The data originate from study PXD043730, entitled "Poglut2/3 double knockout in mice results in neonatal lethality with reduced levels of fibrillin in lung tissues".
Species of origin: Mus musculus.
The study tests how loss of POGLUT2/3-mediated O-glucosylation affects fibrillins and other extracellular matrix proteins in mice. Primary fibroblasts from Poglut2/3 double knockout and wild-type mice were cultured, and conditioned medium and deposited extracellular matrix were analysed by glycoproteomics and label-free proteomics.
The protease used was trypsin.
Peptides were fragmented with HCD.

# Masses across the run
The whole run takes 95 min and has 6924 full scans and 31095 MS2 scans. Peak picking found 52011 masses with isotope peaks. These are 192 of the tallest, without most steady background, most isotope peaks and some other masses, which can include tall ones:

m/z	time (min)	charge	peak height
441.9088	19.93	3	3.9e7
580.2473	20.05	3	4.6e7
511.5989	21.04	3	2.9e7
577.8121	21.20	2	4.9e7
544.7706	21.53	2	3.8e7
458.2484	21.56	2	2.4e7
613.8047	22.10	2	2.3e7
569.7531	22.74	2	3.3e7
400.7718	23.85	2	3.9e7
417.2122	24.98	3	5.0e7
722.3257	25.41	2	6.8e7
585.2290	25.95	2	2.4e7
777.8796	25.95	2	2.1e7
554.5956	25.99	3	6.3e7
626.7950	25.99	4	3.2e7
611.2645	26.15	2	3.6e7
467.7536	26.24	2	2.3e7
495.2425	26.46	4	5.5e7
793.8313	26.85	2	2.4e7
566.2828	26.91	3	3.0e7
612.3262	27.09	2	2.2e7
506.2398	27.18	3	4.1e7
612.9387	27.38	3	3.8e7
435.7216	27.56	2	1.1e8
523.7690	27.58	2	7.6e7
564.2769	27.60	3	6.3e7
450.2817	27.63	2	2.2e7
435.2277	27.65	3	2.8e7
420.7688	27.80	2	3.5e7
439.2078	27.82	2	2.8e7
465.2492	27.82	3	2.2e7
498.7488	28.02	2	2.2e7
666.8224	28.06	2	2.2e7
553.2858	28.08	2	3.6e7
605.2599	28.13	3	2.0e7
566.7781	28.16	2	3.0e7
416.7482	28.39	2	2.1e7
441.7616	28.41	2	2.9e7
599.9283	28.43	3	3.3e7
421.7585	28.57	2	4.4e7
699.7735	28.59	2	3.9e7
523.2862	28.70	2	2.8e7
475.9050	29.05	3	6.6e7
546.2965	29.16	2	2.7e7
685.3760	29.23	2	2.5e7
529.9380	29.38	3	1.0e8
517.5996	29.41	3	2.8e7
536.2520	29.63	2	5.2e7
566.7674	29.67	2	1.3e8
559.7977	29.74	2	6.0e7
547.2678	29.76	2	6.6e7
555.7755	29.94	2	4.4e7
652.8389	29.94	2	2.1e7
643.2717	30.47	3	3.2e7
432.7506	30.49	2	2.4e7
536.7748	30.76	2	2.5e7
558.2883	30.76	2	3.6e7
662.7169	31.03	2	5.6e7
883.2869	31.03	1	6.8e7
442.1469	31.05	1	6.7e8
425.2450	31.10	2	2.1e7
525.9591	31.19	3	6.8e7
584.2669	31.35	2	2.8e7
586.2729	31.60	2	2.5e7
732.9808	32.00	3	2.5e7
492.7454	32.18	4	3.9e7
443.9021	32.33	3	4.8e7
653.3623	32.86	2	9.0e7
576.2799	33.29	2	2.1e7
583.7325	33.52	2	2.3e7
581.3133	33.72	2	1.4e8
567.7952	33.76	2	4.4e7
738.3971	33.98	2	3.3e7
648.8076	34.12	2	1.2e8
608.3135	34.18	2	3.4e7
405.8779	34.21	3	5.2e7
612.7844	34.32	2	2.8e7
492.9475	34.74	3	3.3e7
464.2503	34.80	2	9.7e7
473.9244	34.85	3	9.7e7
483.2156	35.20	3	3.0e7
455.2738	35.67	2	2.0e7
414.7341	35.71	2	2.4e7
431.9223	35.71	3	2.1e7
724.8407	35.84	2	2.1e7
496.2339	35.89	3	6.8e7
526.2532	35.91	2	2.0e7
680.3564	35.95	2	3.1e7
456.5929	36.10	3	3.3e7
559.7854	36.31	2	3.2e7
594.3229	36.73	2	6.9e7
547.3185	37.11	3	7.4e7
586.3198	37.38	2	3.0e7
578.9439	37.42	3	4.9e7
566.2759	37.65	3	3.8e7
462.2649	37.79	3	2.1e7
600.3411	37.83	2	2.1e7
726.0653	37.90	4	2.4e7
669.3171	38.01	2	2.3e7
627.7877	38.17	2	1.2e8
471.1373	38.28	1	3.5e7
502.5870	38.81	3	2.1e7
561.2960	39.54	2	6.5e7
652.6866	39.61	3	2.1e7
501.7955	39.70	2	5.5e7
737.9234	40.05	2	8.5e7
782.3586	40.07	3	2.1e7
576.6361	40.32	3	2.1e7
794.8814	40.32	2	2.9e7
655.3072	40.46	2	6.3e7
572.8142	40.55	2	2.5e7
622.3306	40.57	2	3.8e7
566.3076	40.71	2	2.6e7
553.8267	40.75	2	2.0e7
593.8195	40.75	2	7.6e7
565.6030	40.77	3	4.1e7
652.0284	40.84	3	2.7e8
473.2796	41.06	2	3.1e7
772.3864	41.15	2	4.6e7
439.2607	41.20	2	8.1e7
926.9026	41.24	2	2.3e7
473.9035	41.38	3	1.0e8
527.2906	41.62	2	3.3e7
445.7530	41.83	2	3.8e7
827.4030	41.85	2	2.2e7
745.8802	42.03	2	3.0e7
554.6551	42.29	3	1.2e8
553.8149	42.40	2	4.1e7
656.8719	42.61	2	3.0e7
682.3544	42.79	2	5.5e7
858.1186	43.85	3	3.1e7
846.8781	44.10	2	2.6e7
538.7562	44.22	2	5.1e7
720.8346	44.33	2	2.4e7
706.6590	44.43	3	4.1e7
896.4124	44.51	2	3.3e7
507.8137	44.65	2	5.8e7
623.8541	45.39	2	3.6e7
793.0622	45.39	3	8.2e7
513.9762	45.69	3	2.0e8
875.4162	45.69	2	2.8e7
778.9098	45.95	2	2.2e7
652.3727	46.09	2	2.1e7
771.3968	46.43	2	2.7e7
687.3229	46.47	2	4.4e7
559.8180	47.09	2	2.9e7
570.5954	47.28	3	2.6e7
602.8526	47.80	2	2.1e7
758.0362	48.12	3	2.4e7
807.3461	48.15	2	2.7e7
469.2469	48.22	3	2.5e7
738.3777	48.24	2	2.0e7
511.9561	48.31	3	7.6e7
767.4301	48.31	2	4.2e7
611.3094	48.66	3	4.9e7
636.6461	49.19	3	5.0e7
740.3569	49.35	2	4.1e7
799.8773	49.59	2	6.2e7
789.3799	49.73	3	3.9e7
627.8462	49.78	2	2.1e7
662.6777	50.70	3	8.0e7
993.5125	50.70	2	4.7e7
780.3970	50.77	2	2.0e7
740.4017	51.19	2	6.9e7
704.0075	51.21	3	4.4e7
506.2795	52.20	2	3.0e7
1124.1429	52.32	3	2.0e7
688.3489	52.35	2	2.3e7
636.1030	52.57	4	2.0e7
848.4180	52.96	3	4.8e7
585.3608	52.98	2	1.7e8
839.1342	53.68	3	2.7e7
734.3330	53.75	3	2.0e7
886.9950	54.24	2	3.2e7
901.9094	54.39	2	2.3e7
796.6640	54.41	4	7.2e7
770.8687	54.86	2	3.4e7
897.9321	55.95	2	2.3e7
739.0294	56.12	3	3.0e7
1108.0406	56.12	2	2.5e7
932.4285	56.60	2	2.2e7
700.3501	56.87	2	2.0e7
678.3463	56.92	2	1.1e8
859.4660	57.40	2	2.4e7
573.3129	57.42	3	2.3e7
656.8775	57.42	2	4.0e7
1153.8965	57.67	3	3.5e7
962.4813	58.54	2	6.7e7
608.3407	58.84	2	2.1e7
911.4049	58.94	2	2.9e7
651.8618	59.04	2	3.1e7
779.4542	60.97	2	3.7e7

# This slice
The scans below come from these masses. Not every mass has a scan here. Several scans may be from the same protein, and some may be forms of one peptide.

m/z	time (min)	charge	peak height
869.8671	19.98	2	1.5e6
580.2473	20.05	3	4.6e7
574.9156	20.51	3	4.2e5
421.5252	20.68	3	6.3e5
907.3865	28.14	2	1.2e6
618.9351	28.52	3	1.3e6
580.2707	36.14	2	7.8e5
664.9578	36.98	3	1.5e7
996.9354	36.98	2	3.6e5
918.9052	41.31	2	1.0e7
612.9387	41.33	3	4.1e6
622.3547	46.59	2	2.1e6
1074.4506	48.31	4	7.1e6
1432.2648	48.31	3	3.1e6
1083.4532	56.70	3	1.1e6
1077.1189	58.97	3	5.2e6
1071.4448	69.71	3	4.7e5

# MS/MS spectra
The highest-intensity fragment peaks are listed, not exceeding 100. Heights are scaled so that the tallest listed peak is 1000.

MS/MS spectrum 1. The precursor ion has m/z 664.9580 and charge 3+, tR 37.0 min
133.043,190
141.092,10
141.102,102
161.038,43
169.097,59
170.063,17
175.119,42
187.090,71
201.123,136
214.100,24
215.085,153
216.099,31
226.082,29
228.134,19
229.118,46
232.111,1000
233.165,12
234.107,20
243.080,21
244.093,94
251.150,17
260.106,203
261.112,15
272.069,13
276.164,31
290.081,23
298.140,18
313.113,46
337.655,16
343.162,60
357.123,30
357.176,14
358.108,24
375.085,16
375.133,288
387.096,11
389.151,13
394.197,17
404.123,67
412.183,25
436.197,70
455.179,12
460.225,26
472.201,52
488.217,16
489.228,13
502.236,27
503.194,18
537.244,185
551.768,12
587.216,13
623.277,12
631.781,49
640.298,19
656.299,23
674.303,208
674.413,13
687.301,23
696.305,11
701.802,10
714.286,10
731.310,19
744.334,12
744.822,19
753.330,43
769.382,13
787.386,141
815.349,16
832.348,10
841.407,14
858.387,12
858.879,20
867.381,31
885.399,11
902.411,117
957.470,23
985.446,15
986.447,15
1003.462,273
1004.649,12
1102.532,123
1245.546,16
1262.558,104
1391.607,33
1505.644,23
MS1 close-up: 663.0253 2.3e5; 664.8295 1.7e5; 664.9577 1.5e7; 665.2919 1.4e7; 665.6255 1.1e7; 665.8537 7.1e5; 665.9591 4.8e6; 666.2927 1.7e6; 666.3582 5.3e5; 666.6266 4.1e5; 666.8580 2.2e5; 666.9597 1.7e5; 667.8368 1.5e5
Fragment ions:
133.043	a1
175.119	y1
201.123	internal VT
216.099	internal NE-CO
226.082	internal NE-H2O
228.134	internal IN
229.118	internal DI
232.111	a2
244.093	internal NE
251.150	internal LH
260.106	b2
272.069	internal EC(cam)-H2O
276.164	y2
290.081	internal EC(cam)
337.655	y5++
343.162	internal DIN
357.123	b3-H2O
357.176	internal INE
375.133	b3
389.151	internal EC(cam)V
394.197	y6++
404.123	internal NEC(cam)
436.197	y3
460.225	a4
472.201	internal DINE
488.217	b4
502.236	y8++
503.194	internal NEC(cam)V
537.244	y4
551.768	y9++
631.781	y10++
656.299	y5-H2O
674.303	y5
687.301	y11-H2O++
696.305	y11++
753.330	y12++
769.382	y6-H2O
787.386	y6
867.381	y14++
902.411	y7
985.446	y8-H2O
986.447	y8-H2O iso1
1003.462	y8
1102.532	y9
1262.558	y10
1391.607	y11
1505.644	y12
Plausible peptides:
* C(cam)VDINEC(cam)VTDLHTC(cam)TR (confident)

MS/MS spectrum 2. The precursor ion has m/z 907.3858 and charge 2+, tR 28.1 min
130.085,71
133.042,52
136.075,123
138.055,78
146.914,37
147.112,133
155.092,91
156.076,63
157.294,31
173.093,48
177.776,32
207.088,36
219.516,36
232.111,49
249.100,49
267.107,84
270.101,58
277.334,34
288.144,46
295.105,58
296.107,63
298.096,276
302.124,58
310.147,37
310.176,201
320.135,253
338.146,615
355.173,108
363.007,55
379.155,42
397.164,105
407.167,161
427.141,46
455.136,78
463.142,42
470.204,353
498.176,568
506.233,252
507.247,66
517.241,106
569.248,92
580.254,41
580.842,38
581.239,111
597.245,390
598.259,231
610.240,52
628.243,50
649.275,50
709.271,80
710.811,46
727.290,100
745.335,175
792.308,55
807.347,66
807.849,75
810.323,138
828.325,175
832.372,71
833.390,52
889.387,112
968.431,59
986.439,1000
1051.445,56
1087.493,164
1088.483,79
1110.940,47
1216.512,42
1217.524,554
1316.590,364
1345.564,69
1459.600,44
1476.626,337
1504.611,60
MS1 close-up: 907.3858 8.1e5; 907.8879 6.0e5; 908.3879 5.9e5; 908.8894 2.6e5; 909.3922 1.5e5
Fragment ions: no ion series assigned
Plausible peptides: unknown

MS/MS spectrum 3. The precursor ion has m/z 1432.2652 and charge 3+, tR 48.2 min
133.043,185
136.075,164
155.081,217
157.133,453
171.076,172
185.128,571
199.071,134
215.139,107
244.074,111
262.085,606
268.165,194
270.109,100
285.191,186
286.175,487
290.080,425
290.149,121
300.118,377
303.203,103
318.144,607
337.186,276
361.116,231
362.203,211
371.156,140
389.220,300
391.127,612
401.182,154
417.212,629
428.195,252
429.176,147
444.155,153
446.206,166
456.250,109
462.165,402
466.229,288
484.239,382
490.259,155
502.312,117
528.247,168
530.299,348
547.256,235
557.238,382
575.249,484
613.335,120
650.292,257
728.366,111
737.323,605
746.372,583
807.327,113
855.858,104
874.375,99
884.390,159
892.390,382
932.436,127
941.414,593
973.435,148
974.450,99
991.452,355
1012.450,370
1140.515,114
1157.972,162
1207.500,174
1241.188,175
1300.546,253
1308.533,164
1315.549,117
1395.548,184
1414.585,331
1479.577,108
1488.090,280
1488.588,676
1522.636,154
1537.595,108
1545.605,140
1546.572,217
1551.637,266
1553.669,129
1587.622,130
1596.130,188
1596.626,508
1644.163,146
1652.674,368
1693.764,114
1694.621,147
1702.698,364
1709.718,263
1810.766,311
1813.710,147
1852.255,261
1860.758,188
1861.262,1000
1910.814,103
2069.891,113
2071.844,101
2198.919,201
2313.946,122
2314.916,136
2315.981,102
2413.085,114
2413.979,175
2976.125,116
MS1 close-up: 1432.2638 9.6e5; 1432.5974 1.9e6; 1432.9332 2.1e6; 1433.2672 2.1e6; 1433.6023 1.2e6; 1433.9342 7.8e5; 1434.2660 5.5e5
Fragment ions:
133.043	imm C(cam)
136.075	imm Y
155.081	internal PG
157.133	a2
185.128	b2
215.139	internal LT
244.074	internal TC(cam)-H2O
262.085	internal TC(cam)
268.165	b3-H2O
286.175	b3
290.080	internal C(cam)E
318.144	internal PGY
362.203	y3
391.127	internal TC(cam)E
417.212	internal PGYV
428.195	b4-H2O
444.155	internal C(cam)EPG
446.206	b4
490.259	y4
530.299	internal PGYVL
547.256	a5
557.238	b5-H2O
575.249	b5
650.292	y5
737.323	y6
874.375	b8-H2O
884.390	y7
892.390	b8
941.414	y8
973.435	b9-H2O
991.452	b9
1012.450	y9
1140.515	y10
1300.546	y11
1414.585	y12
1479.577	y26-NH3++
1488.090	y26++
1488.588	y26++ iso1
1545.605	y27++
1551.637	y13
1587.622	y28-NH3++
1596.130	y28++
1596.626	y28++ iso1
1644.163	y29-NH3++
1652.674	y14
1709.718	y15
1810.766	y16
1852.255	y33-NH3++
1860.758	y33++
2069.891	y18
2198.919	y19
2313.946	y20
Plausible peptides:
* ALTC(cam)EPGYVLTDGEC(cam)TDVDEC(cam)VTGTHNC(cam)QAGFSC(cam)QNTK (confident)

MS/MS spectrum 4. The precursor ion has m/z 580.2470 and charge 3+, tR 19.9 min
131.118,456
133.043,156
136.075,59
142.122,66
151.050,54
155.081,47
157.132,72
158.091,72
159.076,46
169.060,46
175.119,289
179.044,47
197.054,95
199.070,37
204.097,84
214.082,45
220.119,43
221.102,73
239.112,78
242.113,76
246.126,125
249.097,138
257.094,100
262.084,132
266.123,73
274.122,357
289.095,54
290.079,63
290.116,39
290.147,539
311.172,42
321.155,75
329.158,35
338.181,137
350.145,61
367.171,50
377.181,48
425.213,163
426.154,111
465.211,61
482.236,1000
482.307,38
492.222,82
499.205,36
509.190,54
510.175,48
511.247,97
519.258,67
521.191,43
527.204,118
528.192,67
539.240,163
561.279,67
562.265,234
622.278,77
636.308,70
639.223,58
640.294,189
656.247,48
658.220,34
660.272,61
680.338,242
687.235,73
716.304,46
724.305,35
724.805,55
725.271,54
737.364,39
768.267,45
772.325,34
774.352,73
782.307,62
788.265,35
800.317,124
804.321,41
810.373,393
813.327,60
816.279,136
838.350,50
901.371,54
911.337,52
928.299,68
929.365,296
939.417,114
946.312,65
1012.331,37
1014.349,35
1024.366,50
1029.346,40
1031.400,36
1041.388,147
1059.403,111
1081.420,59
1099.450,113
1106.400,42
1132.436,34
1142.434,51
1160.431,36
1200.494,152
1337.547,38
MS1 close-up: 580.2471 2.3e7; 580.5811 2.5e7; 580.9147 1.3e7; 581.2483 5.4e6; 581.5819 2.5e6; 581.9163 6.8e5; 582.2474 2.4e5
Fragment ions: no ion series assigned
Plausible peptides: no reliable match

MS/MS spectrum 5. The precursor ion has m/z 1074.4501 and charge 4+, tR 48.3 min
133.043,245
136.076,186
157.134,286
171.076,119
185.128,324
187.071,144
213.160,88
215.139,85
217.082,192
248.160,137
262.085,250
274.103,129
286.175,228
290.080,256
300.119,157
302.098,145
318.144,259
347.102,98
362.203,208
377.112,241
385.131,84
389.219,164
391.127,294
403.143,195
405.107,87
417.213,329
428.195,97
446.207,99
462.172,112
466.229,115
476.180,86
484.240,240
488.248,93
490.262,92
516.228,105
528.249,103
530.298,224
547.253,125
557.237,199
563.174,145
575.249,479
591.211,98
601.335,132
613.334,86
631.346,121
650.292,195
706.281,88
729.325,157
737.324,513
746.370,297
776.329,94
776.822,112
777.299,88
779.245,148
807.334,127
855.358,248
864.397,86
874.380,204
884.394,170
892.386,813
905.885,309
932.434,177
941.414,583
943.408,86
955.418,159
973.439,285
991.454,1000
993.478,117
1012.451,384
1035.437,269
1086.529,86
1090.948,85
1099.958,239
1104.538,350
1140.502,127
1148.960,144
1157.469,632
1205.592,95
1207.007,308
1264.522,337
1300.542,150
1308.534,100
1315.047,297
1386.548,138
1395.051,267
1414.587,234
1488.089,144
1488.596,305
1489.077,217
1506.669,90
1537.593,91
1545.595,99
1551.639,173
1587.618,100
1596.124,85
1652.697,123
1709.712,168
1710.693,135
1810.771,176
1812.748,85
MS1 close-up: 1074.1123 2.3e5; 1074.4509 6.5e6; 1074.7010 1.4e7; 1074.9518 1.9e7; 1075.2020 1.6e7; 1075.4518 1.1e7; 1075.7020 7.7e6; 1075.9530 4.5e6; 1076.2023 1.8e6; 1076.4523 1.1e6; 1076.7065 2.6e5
The same neutral mass as scan 3, in a different charge state and at about the same time. Recurring here: that scan's y12, y13, y14, y15, y16, y26++, y27++ and y28++.
Fragment ions:
133.043	imm C(cam)
136.076	imm Y
157.134	a2
185.128	b2
187.071	internal GE
213.160	internal VL
215.139	internal LT
217.082	internal TD
248.160	y2
262.085	internal TC(cam)
274.103	internal TDG
286.175	b3
290.080	internal C(cam)E
302.098	internal DGE
318.144	internal PGY
347.102	internal GEC(cam)
362.203	y3
377.112	internal C(cam)TD
391.127	internal TC(cam)E
403.143	internal TDGE
405.107	internal DEC(cam)
417.213	internal PGYV
428.195	b4-H2O
446.207	b4
476.180	internal C(cam)TDV
490.262	y4
530.298	internal PGYVL
547.253	a5
557.237	b5-H2O
575.249	b5
631.346	internal PGYVLT
650.292	y5
729.325	b7
737.324	y6
776.329	y13++
855.358	y15++
864.397	a8
874.380	b8-H2O
884.394	y7
892.386	b8
905.885	y16++
941.414	y8
955.418	y17++
973.439	b9-H2O
991.454	b9
1012.451	y9
1035.437	y18++
1086.529	b10-H2O
1090.948	y19-H2O++
1099.958	y19++
1104.538	b10
1140.502	y10
1148.960	y20-NH3++
1157.469	y20++
1205.592	b11
1207.007	y21++
1264.522	y22++
1300.542	y11
1315.047	y23++
1386.548	y24-NH3++
1395.051	y24++
1414.587	y12
1488.089	y26++
1488.596	y26++ iso1
1506.669	b14
1545.595	y27++
1551.639	y13
1587.618	y28-NH3++
1596.124	y28++
1652.697	y14
1709.712	y15
1810.771	y16
Plausible peptides:
* ALTC(cam)EPGYVLTDGEC(cam)TDVDEC(cam)VTGTHNC(cam)QAGFSC(cam)QNTK (confident)

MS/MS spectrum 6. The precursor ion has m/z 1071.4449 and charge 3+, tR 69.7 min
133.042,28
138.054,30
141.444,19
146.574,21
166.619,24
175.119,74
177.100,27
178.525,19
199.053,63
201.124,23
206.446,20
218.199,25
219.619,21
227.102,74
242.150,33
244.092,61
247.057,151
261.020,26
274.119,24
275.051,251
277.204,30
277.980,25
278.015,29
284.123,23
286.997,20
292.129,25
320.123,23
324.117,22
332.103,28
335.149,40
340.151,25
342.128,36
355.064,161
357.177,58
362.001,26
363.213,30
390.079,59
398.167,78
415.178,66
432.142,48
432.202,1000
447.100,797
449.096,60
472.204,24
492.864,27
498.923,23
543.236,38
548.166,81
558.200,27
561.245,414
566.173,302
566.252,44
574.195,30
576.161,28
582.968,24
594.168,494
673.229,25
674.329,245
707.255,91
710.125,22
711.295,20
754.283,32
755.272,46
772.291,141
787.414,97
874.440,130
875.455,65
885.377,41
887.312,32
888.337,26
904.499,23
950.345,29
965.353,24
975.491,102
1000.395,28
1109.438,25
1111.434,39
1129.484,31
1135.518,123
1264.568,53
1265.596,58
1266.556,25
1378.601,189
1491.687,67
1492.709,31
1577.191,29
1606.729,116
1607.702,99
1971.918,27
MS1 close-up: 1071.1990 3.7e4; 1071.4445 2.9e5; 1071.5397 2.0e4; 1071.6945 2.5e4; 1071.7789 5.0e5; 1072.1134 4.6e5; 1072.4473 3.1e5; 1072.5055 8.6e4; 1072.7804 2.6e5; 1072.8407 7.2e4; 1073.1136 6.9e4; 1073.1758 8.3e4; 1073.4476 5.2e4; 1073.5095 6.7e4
Fragment ions:
133.042	imm C(cam)
175.119	y1
201.124	internal SL
227.102	internal PE
242.150	internal LQ
244.092	internal QD
247.057	a2
275.051	b2
284.123	internal PEG
320.123	internal DGF
324.117	internal DPE-H2O
332.103	internal GNC(cam)
335.149	y2
342.128	internal DPE
357.177	internal LQD
390.079	b3
398.167	internal PEGN
415.178	y3-NH3
432.202	y3
447.100	b4
472.204	internal DINE
543.236	y4-H2O
558.200	internal PEGNC(cam)
561.245	y4
566.173	a5
576.161	b5-H2O
594.168	b5
674.329	y5
707.255	b6
787.414	y6
874.440	y7
950.345	b8
975.491	y8
1135.518	y9
1264.568	y10
1378.601	y11
1491.687	y12
1606.729	y13
Plausible peptides:
* C(pyrocam)MDGFLQDPEGNC(cam)VDINEC(cam)TSLLEPC(cam)R (leaning)

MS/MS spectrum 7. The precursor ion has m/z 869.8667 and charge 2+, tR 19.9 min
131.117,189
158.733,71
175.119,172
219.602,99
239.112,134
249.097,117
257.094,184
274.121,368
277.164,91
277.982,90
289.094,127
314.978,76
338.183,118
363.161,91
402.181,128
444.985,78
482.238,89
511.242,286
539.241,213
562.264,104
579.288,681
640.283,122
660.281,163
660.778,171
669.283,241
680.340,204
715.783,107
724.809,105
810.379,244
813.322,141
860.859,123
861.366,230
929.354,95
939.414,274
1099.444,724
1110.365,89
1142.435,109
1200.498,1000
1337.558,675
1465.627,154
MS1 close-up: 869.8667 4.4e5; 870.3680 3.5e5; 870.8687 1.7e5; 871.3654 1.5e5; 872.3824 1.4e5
Fragment ions: no ion series assigned
Plausible peptides: no reliable match

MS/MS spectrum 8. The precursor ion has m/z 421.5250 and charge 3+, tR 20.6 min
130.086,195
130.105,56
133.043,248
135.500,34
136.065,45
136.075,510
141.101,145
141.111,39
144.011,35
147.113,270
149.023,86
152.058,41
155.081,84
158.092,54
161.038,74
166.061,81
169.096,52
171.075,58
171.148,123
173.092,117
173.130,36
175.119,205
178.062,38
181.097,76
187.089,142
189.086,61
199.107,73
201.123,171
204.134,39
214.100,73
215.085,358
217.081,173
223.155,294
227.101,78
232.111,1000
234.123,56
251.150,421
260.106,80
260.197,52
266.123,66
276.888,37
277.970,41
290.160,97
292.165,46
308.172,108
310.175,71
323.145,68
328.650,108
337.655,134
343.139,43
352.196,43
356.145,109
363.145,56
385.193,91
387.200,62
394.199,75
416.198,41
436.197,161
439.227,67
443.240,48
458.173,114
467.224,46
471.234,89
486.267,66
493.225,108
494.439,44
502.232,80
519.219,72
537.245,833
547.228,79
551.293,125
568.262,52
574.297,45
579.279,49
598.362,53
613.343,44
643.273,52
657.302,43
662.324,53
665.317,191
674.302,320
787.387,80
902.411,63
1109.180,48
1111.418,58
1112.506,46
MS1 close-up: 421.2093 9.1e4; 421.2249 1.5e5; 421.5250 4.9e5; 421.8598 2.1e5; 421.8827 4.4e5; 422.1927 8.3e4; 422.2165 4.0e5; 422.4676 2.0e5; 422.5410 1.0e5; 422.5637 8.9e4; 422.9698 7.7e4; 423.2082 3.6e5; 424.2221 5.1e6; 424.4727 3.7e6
Compared with scan 1, the neutral mass is about 730.30 Da lighter. Recurring here: scan 1's y3, y4, y5, y5++, y6, y6++, y7 and y8++.
Fragment ions:
133.043	a1
158.092	y1-NH3
175.119	y1
232.111	a2
260.106	b2
328.650	y5-H2O++
337.655	y5++
343.139	b3-H2O
352.196	internal LHT
385.193	y6-H2O++
394.199	y6++
436.197	y3
458.173	b4-H2O
467.224	internal TDLH
493.225	y8-H2O++
502.232	y8++
537.245	y4
674.302	y5
787.387	y6
902.411	y7
Plausible peptides:
* C(cam)VTDLHTC(cam)TR (confident)

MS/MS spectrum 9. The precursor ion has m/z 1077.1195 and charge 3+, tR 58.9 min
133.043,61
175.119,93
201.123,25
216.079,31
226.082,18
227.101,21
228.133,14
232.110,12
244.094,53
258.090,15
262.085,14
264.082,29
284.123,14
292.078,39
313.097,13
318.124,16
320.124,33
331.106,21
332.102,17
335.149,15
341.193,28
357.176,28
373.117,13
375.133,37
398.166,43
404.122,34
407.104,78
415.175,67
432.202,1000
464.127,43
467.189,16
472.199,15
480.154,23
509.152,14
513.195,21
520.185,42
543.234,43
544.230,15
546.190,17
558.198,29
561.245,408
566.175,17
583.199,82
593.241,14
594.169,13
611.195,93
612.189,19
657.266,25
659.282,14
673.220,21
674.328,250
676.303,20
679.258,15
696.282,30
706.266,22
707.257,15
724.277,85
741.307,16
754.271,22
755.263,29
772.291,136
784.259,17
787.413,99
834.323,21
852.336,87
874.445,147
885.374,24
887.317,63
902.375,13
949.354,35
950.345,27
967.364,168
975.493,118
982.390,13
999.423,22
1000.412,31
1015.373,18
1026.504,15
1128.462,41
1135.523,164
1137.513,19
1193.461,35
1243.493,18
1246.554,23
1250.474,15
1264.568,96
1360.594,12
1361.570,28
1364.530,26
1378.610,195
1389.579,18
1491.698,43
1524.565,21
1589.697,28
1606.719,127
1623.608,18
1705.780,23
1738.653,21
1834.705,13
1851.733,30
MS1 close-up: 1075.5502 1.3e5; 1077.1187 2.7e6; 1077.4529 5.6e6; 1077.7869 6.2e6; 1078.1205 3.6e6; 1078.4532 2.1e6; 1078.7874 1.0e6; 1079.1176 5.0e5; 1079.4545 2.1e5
Fragment ions:
133.043	a1
175.119	y1
201.123	internal SL
227.101	internal PE
228.133	internal IN
244.094	internal QD
258.090	internal PC(cam)
262.085	internal C(cam)T
264.082	a2
284.123	internal PEG
292.078	b2
318.124	y2-NH3
320.124	internal DGF
332.102	internal GNC(cam)
335.149	y2
357.176	internal LQD
375.133	internal C(cam)VD
398.166	internal PEGN
404.122	internal NEC(cam)
407.104	b3
415.175	y3-NH3
432.202	y3
464.127	b4
543.234	y4-H2O
558.198	internal PEGNC(cam)
561.245	y4
583.199	a5
611.195	b5
657.266	internal PEGNC(cam)V
674.328	y5
696.282	a6
706.266	b6-H2O
724.277	b6
787.413	y6
834.323	b7-H2O
852.336	b7
874.445	y7
949.354	b8-H2O
950.345	b8-NH3
967.364	b8
975.493	y8
1135.523	y9
1193.461	b10
1246.554	y10-H2O
1250.474	b11
1264.568	y10
1360.594	y11-H2O
1361.570	y11-NH3
1364.530	b12
1378.610	y11
1491.698	y12
1524.565	b13
1589.697	y13-NH3
1606.719	y13
1623.608	b14
1705.780	y14
1738.653	b15
1834.705	b16-NH3
1851.733	b16
Plausible peptides:
* C(cam)MDGFLQDPEGNC(cam)VDINEC(cam)TSLLEPC(cam)R (confident)

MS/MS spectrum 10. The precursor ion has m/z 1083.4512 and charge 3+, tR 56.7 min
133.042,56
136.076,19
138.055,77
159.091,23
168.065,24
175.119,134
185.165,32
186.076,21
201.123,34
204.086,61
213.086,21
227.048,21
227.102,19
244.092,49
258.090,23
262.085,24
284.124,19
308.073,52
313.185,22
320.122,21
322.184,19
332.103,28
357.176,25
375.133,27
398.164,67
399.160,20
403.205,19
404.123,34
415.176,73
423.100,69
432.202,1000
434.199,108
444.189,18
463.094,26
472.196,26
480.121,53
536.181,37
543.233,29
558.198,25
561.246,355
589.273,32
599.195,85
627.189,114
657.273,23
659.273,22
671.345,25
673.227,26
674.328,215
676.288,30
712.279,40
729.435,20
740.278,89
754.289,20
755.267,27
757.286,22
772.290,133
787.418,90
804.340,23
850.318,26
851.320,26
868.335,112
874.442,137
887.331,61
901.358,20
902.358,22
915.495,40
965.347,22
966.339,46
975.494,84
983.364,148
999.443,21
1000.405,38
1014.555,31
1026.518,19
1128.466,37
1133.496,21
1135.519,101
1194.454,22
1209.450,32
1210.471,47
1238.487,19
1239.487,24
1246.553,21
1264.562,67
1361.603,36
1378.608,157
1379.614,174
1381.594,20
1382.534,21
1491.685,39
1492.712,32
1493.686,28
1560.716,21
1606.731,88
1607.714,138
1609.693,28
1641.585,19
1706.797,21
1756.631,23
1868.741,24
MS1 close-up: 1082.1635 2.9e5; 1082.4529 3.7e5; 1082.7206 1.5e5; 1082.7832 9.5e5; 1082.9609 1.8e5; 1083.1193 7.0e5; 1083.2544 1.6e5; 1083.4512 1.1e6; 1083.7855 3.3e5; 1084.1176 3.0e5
Fragment ions:
133.042	a1
175.119	y1
201.123	internal SL
213.086	internal DP
227.102	internal PE
244.092	internal QD
258.090	internal PC(cam)
262.085	internal C(cam)T
284.124	internal PEG
308.073	b2
320.122	internal DGF
332.103	internal GNC(cam)
357.176	internal LQD
375.133	internal C(cam)VD
398.164	internal PEGN
404.123	internal NEC(cam)
415.176	y3-NH3
423.100	b3
432.202	y3
480.121	b4
543.233	y4-H2O
558.198	internal PEGNC(cam)
561.246	y4
599.195	a5
627.189	b5
674.328	y5
712.279	a6
740.278	b6
787.418	y6
850.318	b7-H2O
851.320	b7-H2O iso1
868.335	b7
874.442	y7
965.347	b8-H2O
966.339	b8-NH3
975.494	y8
983.364	b8
1135.519	y9
1209.450	b10
1246.553	y10-H2O
1264.562	y10
1378.608	y11
1379.614	y11 iso1
1491.685	y12
1606.731	y13
Plausible peptides:
* C(cam)M(ox)DGFLQDPEGNC(cam)VDINEC(cam)TSLLEPC(cam)R with an M+3 precursor (fairly confident)
* C(cam)M(ox)DGFLQDPEGN(deam)C(cam)VDINEC(cam)TSLLEPC(cam)R with an M+2 precursor (doubtful)
Deamidation and a 13C precursor both add about 1 Da.

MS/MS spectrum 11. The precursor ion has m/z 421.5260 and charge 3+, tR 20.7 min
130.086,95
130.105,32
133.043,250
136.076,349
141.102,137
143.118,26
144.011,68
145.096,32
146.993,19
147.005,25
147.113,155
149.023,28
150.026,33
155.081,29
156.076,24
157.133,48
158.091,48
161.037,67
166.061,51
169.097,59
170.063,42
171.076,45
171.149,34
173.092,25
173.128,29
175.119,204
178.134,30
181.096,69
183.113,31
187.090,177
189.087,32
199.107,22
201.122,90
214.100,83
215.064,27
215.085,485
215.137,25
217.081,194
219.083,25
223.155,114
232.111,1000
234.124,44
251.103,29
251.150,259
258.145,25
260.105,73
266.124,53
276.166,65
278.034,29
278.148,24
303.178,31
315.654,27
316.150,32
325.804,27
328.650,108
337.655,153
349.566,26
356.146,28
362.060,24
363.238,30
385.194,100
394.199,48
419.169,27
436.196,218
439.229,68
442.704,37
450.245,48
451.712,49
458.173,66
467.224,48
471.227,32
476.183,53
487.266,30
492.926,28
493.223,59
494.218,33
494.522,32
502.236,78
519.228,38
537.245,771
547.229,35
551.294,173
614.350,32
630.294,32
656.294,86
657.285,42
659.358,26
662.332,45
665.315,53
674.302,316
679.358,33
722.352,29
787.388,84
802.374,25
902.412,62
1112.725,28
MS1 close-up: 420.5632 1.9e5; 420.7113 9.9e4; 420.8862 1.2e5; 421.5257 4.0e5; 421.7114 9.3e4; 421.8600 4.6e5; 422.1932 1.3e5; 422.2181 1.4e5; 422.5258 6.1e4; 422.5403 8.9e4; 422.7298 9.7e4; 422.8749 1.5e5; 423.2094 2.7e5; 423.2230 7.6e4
Same precursor as scan 8 and at about the same time. Shared peaks include that scan's y3, y4, y5, y5++, y6, y6++, y7 and y8++.
Fragment ions:
133.043	a1
158.091	y1-NH3
173.128	internal VT-CO
175.119	y1
183.113	internal VT-H2O
189.087	internal TD-CO
201.122	internal VT
217.081	internal TD
223.155	internal LH-CO
232.111	a2
251.150	internal LH
260.105	b2
276.166	y2
316.150	internal VTD
328.650	y5-H2O++
337.655	y5++
385.194	y6-H2O++
394.199	y6++
419.169	y3-NH3
436.196	y3
442.704	y7-H2O++
451.712	y7++
458.173	b4-H2O
467.224	internal TDLH
476.183	b4
493.223	y8-H2O++
502.236	y8++
519.228	y4-H2O
537.245	y4
656.294	y5-H2O
657.285	y5-NH3
674.302	y5
787.388	y6
902.412	y7
Plausible peptides:
* C(cam)VTDLHTC(cam)TR (confident)

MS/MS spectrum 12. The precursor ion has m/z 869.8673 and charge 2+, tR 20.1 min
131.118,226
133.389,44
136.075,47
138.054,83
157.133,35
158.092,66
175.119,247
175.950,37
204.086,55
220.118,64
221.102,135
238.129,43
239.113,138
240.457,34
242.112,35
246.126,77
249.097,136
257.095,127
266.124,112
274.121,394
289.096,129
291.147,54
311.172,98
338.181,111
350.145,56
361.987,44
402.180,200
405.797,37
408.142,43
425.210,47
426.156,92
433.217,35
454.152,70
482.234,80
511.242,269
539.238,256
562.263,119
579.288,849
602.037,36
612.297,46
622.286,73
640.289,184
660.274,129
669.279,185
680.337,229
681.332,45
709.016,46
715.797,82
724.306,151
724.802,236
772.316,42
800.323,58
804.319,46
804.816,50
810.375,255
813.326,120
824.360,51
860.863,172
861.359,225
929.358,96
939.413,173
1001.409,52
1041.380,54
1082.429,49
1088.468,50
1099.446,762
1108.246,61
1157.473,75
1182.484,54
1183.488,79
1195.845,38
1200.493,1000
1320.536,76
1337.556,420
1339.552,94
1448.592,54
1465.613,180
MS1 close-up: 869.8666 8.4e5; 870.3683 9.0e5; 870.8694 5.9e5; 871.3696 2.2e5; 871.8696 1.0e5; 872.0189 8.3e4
Fragment ions: no ion series assigned
Plausible peptides: no reliable match

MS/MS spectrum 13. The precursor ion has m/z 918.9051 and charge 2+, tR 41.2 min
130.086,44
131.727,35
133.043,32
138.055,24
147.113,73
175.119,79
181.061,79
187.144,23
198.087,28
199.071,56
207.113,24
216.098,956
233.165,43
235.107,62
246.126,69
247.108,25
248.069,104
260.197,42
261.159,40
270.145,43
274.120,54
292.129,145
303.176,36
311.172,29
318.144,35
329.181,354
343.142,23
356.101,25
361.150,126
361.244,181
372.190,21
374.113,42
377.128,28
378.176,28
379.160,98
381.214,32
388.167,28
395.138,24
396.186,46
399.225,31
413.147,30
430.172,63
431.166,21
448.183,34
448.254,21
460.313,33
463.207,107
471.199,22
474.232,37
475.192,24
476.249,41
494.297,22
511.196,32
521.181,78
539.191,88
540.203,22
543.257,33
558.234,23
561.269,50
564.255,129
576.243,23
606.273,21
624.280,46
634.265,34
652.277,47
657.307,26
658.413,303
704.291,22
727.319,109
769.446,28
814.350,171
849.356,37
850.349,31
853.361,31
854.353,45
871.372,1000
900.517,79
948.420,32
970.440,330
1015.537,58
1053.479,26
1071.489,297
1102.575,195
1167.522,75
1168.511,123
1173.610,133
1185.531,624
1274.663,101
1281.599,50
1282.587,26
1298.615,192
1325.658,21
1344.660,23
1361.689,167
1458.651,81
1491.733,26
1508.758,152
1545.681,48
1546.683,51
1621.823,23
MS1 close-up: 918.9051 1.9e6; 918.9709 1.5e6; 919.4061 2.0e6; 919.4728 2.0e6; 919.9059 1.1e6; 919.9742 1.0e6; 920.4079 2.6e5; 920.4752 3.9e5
Fragment ions:
133.043	imm C(cam)
175.119	y1
207.113	internal FS-CO
235.107	internal FS
248.069	internal SC(cam)
274.120	b3-H2O
292.129	b3
303.176	y2
361.150	b4-H2O
372.190	internal NTVG
377.128	internal FSC(cam)-H2O
379.160	b4
388.167	internal C(cam)IN
395.138	internal FSC(cam)
463.207	y3
511.196	a5
521.181	b5-H2O
539.191	b5
564.255	y4
624.280	a6
634.265	b6-H2O
652.277	b6
727.319	y5
814.350	y6
849.356	b8-H2O
853.361	y7-H2O
854.353	y7-NH3
871.372	y7
948.420	b9-H2O
970.440	y8
1053.479	y9-H2O
1071.489	y9
1167.522	y10-H2O
1168.511	y10-NH3
1185.531	y10
1281.599	y11-NH3
1298.615	y11
1458.651	y12
1545.681	y13
1546.683	y13 iso1
Plausible peptides:
* SGFSC(cam)INTVGSYTC(cam)QR (confident)
Likely also present: SQIFSTASDNQPTVTIK, charge 2, m/z 918.97; its peaks: y1 147.113, b2 216.098, y2 260.197, b3 329.181, y3 361.244, y4 460.313, b4 476.249, y6 658.413, y8 900.517, y9 1015.537, y10 1102.575, y11 1173.610, y12 1274.663, y13 1361.689, y14 1508.758

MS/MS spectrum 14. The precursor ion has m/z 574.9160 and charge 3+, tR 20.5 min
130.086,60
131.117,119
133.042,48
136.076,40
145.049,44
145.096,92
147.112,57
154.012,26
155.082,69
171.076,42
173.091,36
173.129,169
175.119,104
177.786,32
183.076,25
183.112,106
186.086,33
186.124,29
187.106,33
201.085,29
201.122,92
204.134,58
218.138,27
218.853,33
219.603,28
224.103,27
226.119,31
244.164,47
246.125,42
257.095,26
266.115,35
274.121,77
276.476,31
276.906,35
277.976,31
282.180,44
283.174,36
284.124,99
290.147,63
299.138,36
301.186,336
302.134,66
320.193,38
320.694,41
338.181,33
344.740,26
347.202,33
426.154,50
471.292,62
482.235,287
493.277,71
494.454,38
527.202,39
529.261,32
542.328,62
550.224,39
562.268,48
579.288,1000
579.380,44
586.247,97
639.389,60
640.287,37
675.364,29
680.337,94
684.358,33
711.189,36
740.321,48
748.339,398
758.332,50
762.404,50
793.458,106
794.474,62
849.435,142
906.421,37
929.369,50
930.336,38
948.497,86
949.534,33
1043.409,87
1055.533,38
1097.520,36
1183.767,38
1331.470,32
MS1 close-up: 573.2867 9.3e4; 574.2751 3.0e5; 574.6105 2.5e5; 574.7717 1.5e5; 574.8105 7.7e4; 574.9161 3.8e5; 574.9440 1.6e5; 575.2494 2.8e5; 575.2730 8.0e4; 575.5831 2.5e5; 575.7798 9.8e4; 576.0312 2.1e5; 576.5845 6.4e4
Fragment ions:
133.042	imm C(cam)
136.076	imm Y
175.119	y1
246.125	a2
274.121	b2
290.147	y5++
338.181	y2
426.154	internal C(cam)QH
482.235	y4
527.202	internal C(cam)QHT
562.268	y5-NH3
579.288	y5
640.287	b5
680.337	y6
929.369	b7
1043.409	b8
Plausible peptides:
* LC(cam)QHTC(cam)ENTPGSYR (confident)

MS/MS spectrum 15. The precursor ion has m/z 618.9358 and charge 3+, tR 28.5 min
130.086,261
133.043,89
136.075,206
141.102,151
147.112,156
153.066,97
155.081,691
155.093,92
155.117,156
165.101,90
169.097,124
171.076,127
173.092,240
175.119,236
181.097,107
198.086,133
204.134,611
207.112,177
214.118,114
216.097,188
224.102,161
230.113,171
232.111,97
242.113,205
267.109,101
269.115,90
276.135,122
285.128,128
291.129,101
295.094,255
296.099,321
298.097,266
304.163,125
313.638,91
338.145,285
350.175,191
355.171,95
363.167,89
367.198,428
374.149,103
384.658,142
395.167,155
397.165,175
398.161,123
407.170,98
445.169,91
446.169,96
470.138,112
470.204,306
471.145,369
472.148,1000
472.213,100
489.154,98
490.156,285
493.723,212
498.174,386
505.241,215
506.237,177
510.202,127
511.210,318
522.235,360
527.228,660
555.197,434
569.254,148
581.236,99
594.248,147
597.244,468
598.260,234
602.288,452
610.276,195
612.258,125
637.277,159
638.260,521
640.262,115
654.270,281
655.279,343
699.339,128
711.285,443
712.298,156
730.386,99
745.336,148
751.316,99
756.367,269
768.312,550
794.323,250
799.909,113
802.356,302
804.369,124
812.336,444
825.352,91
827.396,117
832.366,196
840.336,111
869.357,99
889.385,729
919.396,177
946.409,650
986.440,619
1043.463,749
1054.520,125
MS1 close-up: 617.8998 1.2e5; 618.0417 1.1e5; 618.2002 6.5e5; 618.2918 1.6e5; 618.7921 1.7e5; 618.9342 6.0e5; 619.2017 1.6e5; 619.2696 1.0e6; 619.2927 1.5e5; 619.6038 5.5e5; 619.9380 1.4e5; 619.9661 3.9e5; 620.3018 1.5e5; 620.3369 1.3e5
Fragment ions:
133.043	imm C(cam)
136.075	imm Y
173.092	a2
204.134	y1
224.102	internal PGS-H2O
242.113	internal PGS
338.145	b3
350.175	y2-NH3
363.167	internal SFQ
367.198	y2
374.149	internal C(cam)VN
397.165	internal HC(cam)V
398.161	b7-NH3++
498.174	b4
510.202	y3-NH3
511.210	internal HC(cam)VN
522.235	y8++
527.228	y3
569.254	a5
597.244	b5
637.277	y4-H2O
638.260	y4-NH3
655.279	y4
711.285	b6
794.323	b7-H2O
802.356	y5
812.336	b7
889.385	y6
946.409	y7
1043.463	y8
Plausible peptides:
* AEHC(cam)VNTPGSFQC(cam)YK(cam) (tentative)

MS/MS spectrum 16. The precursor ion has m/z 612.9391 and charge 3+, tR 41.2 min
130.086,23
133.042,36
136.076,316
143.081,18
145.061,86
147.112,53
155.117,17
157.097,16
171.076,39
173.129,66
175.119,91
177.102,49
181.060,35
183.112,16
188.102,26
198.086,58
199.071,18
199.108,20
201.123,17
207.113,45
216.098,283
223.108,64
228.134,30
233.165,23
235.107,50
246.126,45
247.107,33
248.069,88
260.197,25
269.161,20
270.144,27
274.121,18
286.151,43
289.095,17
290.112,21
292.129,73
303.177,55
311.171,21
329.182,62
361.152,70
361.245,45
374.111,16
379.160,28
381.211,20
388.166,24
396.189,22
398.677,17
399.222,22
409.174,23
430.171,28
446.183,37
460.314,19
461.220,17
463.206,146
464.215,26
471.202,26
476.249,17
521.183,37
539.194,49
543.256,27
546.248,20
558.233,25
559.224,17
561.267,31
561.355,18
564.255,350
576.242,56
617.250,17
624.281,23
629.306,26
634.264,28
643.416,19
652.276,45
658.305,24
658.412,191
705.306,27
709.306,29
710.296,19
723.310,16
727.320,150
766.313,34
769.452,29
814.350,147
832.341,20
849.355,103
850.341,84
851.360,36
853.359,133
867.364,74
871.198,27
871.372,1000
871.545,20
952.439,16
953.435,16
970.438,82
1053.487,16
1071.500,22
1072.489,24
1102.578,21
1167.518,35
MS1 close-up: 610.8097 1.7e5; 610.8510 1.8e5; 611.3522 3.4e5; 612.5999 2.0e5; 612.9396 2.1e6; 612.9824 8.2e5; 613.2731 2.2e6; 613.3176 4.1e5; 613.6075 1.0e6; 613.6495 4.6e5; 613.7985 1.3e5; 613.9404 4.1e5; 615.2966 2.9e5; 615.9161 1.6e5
Same neutral mass as scan 13, at another charge and at about the same time. The peaks in common include that scan's y2, y3, y4, y5, y6, y7, y8 and y9.
Fragment ions:
133.042	imm C(cam)
136.076	imm Y
145.061	b2
157.097	internal VG
173.129	internal TV-CO
175.119	y1
183.112	internal TV-H2O
201.123	internal TV
207.113	internal FS-CO
228.134	internal IN
235.107	internal FS
248.069	internal SC(cam)
274.121	b3-H2O
286.151	y2-NH3
289.095	internal C(cam)Q
292.129	b3
303.177	y2
361.152	b4-H2O
379.160	b4
388.166	internal C(cam)IN
398.677	y6-H2O++
409.174	internal GSYT
446.183	y3-NH3
463.206	y3
521.183	b5-H2O
539.194	b5
546.248	y4-H2O
564.255	y4
624.281	a6
634.264	b6-H2O
652.276	b6
709.306	y5-H2O
710.296	y5-NH3
727.320	y5
766.313	b7
814.350	y6
849.355	b8-H2O
850.341	b8-NH3
853.359	y7-H2O
867.364	b8
871.372	y7
952.439	y8-H2O
953.435	y8-H2O iso1
970.438	y8
1053.487	y9-H2O
1071.500	y9
1167.518	y10-H2O
Plausible peptides:
* SGFSC(cam)INTVGSYTC(cam)QR (confident)
Likely also present: SQIFSTASDNQPTVTIK, charge 3, m/z 612.98; its peaks: y1 147.112, b2 216.098, y2 260.197, b3 329.182, y3 361.245, y4 460.314, b4 476.249, y6 658.412, y10 1102.578

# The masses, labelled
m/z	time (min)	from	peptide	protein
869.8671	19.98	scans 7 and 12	unknown	-
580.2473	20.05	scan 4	unknown	-
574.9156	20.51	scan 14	LC(cam)QHTC(cam)ENTPGSYR	Fbln2
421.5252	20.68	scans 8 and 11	C(cam)VTDLHTC(cam)TR	Fbln2
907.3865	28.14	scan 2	unknown	-
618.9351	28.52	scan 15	AEHC(cam)VNTPGSFQC(cam)YK(cam) (only a guess)	Fbln2, if the peptide is right
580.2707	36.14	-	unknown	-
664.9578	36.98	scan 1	C(cam)VDINEC(cam)VTDLHTC(cam)TR	Fbln2
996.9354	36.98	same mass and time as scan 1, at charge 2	C(cam)VDINEC(cam)VTDLHTC(cam)TR	Fbln2
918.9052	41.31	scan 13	SGFSC(cam)INTVGSYTC(cam)QR	Fbln2
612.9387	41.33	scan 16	SGFSC(cam)INTVGSYTC(cam)QR	Fbln2
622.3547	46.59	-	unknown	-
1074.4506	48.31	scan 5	ALTC(cam)EPGYVLTDGEC(cam)TDVDEC(cam)VTGTHNC(cam)QAGFSC(cam)QNTK	Fbln2
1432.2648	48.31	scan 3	ALTC(cam)EPGYVLTDGEC(cam)TDVDEC(cam)VTGTHNC(cam)QAGFSC(cam)QNTK	Fbln2
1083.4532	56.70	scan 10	C(cam)M(ox)DGFLQDPEGNC(cam)VDINEC(cam)TSLLEPC(cam)R with an M+3 precursor	Fbln2
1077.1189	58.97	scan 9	C(cam)MDGFLQDPEGNC(cam)VDINEC(cam)TSLLEPC(cam)R	Fbln2
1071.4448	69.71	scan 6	C(pyrocam)MDGFLQDPEGNC(cam)VDINEC(cam)TSLLEPC(cam)R (uncertain)	Fbln2, if the peptide is right

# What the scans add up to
- Scans 1, 3, 5, 8, 9, 10, 11, 13, 14 and 16: 6 peptides of Fibulin-2 (Fbln2, P37889). These scans cover residues 754-769, 785-822, 833-875 and 949-962 of its 1221 residues. Scans 6 and 15 may belong here too.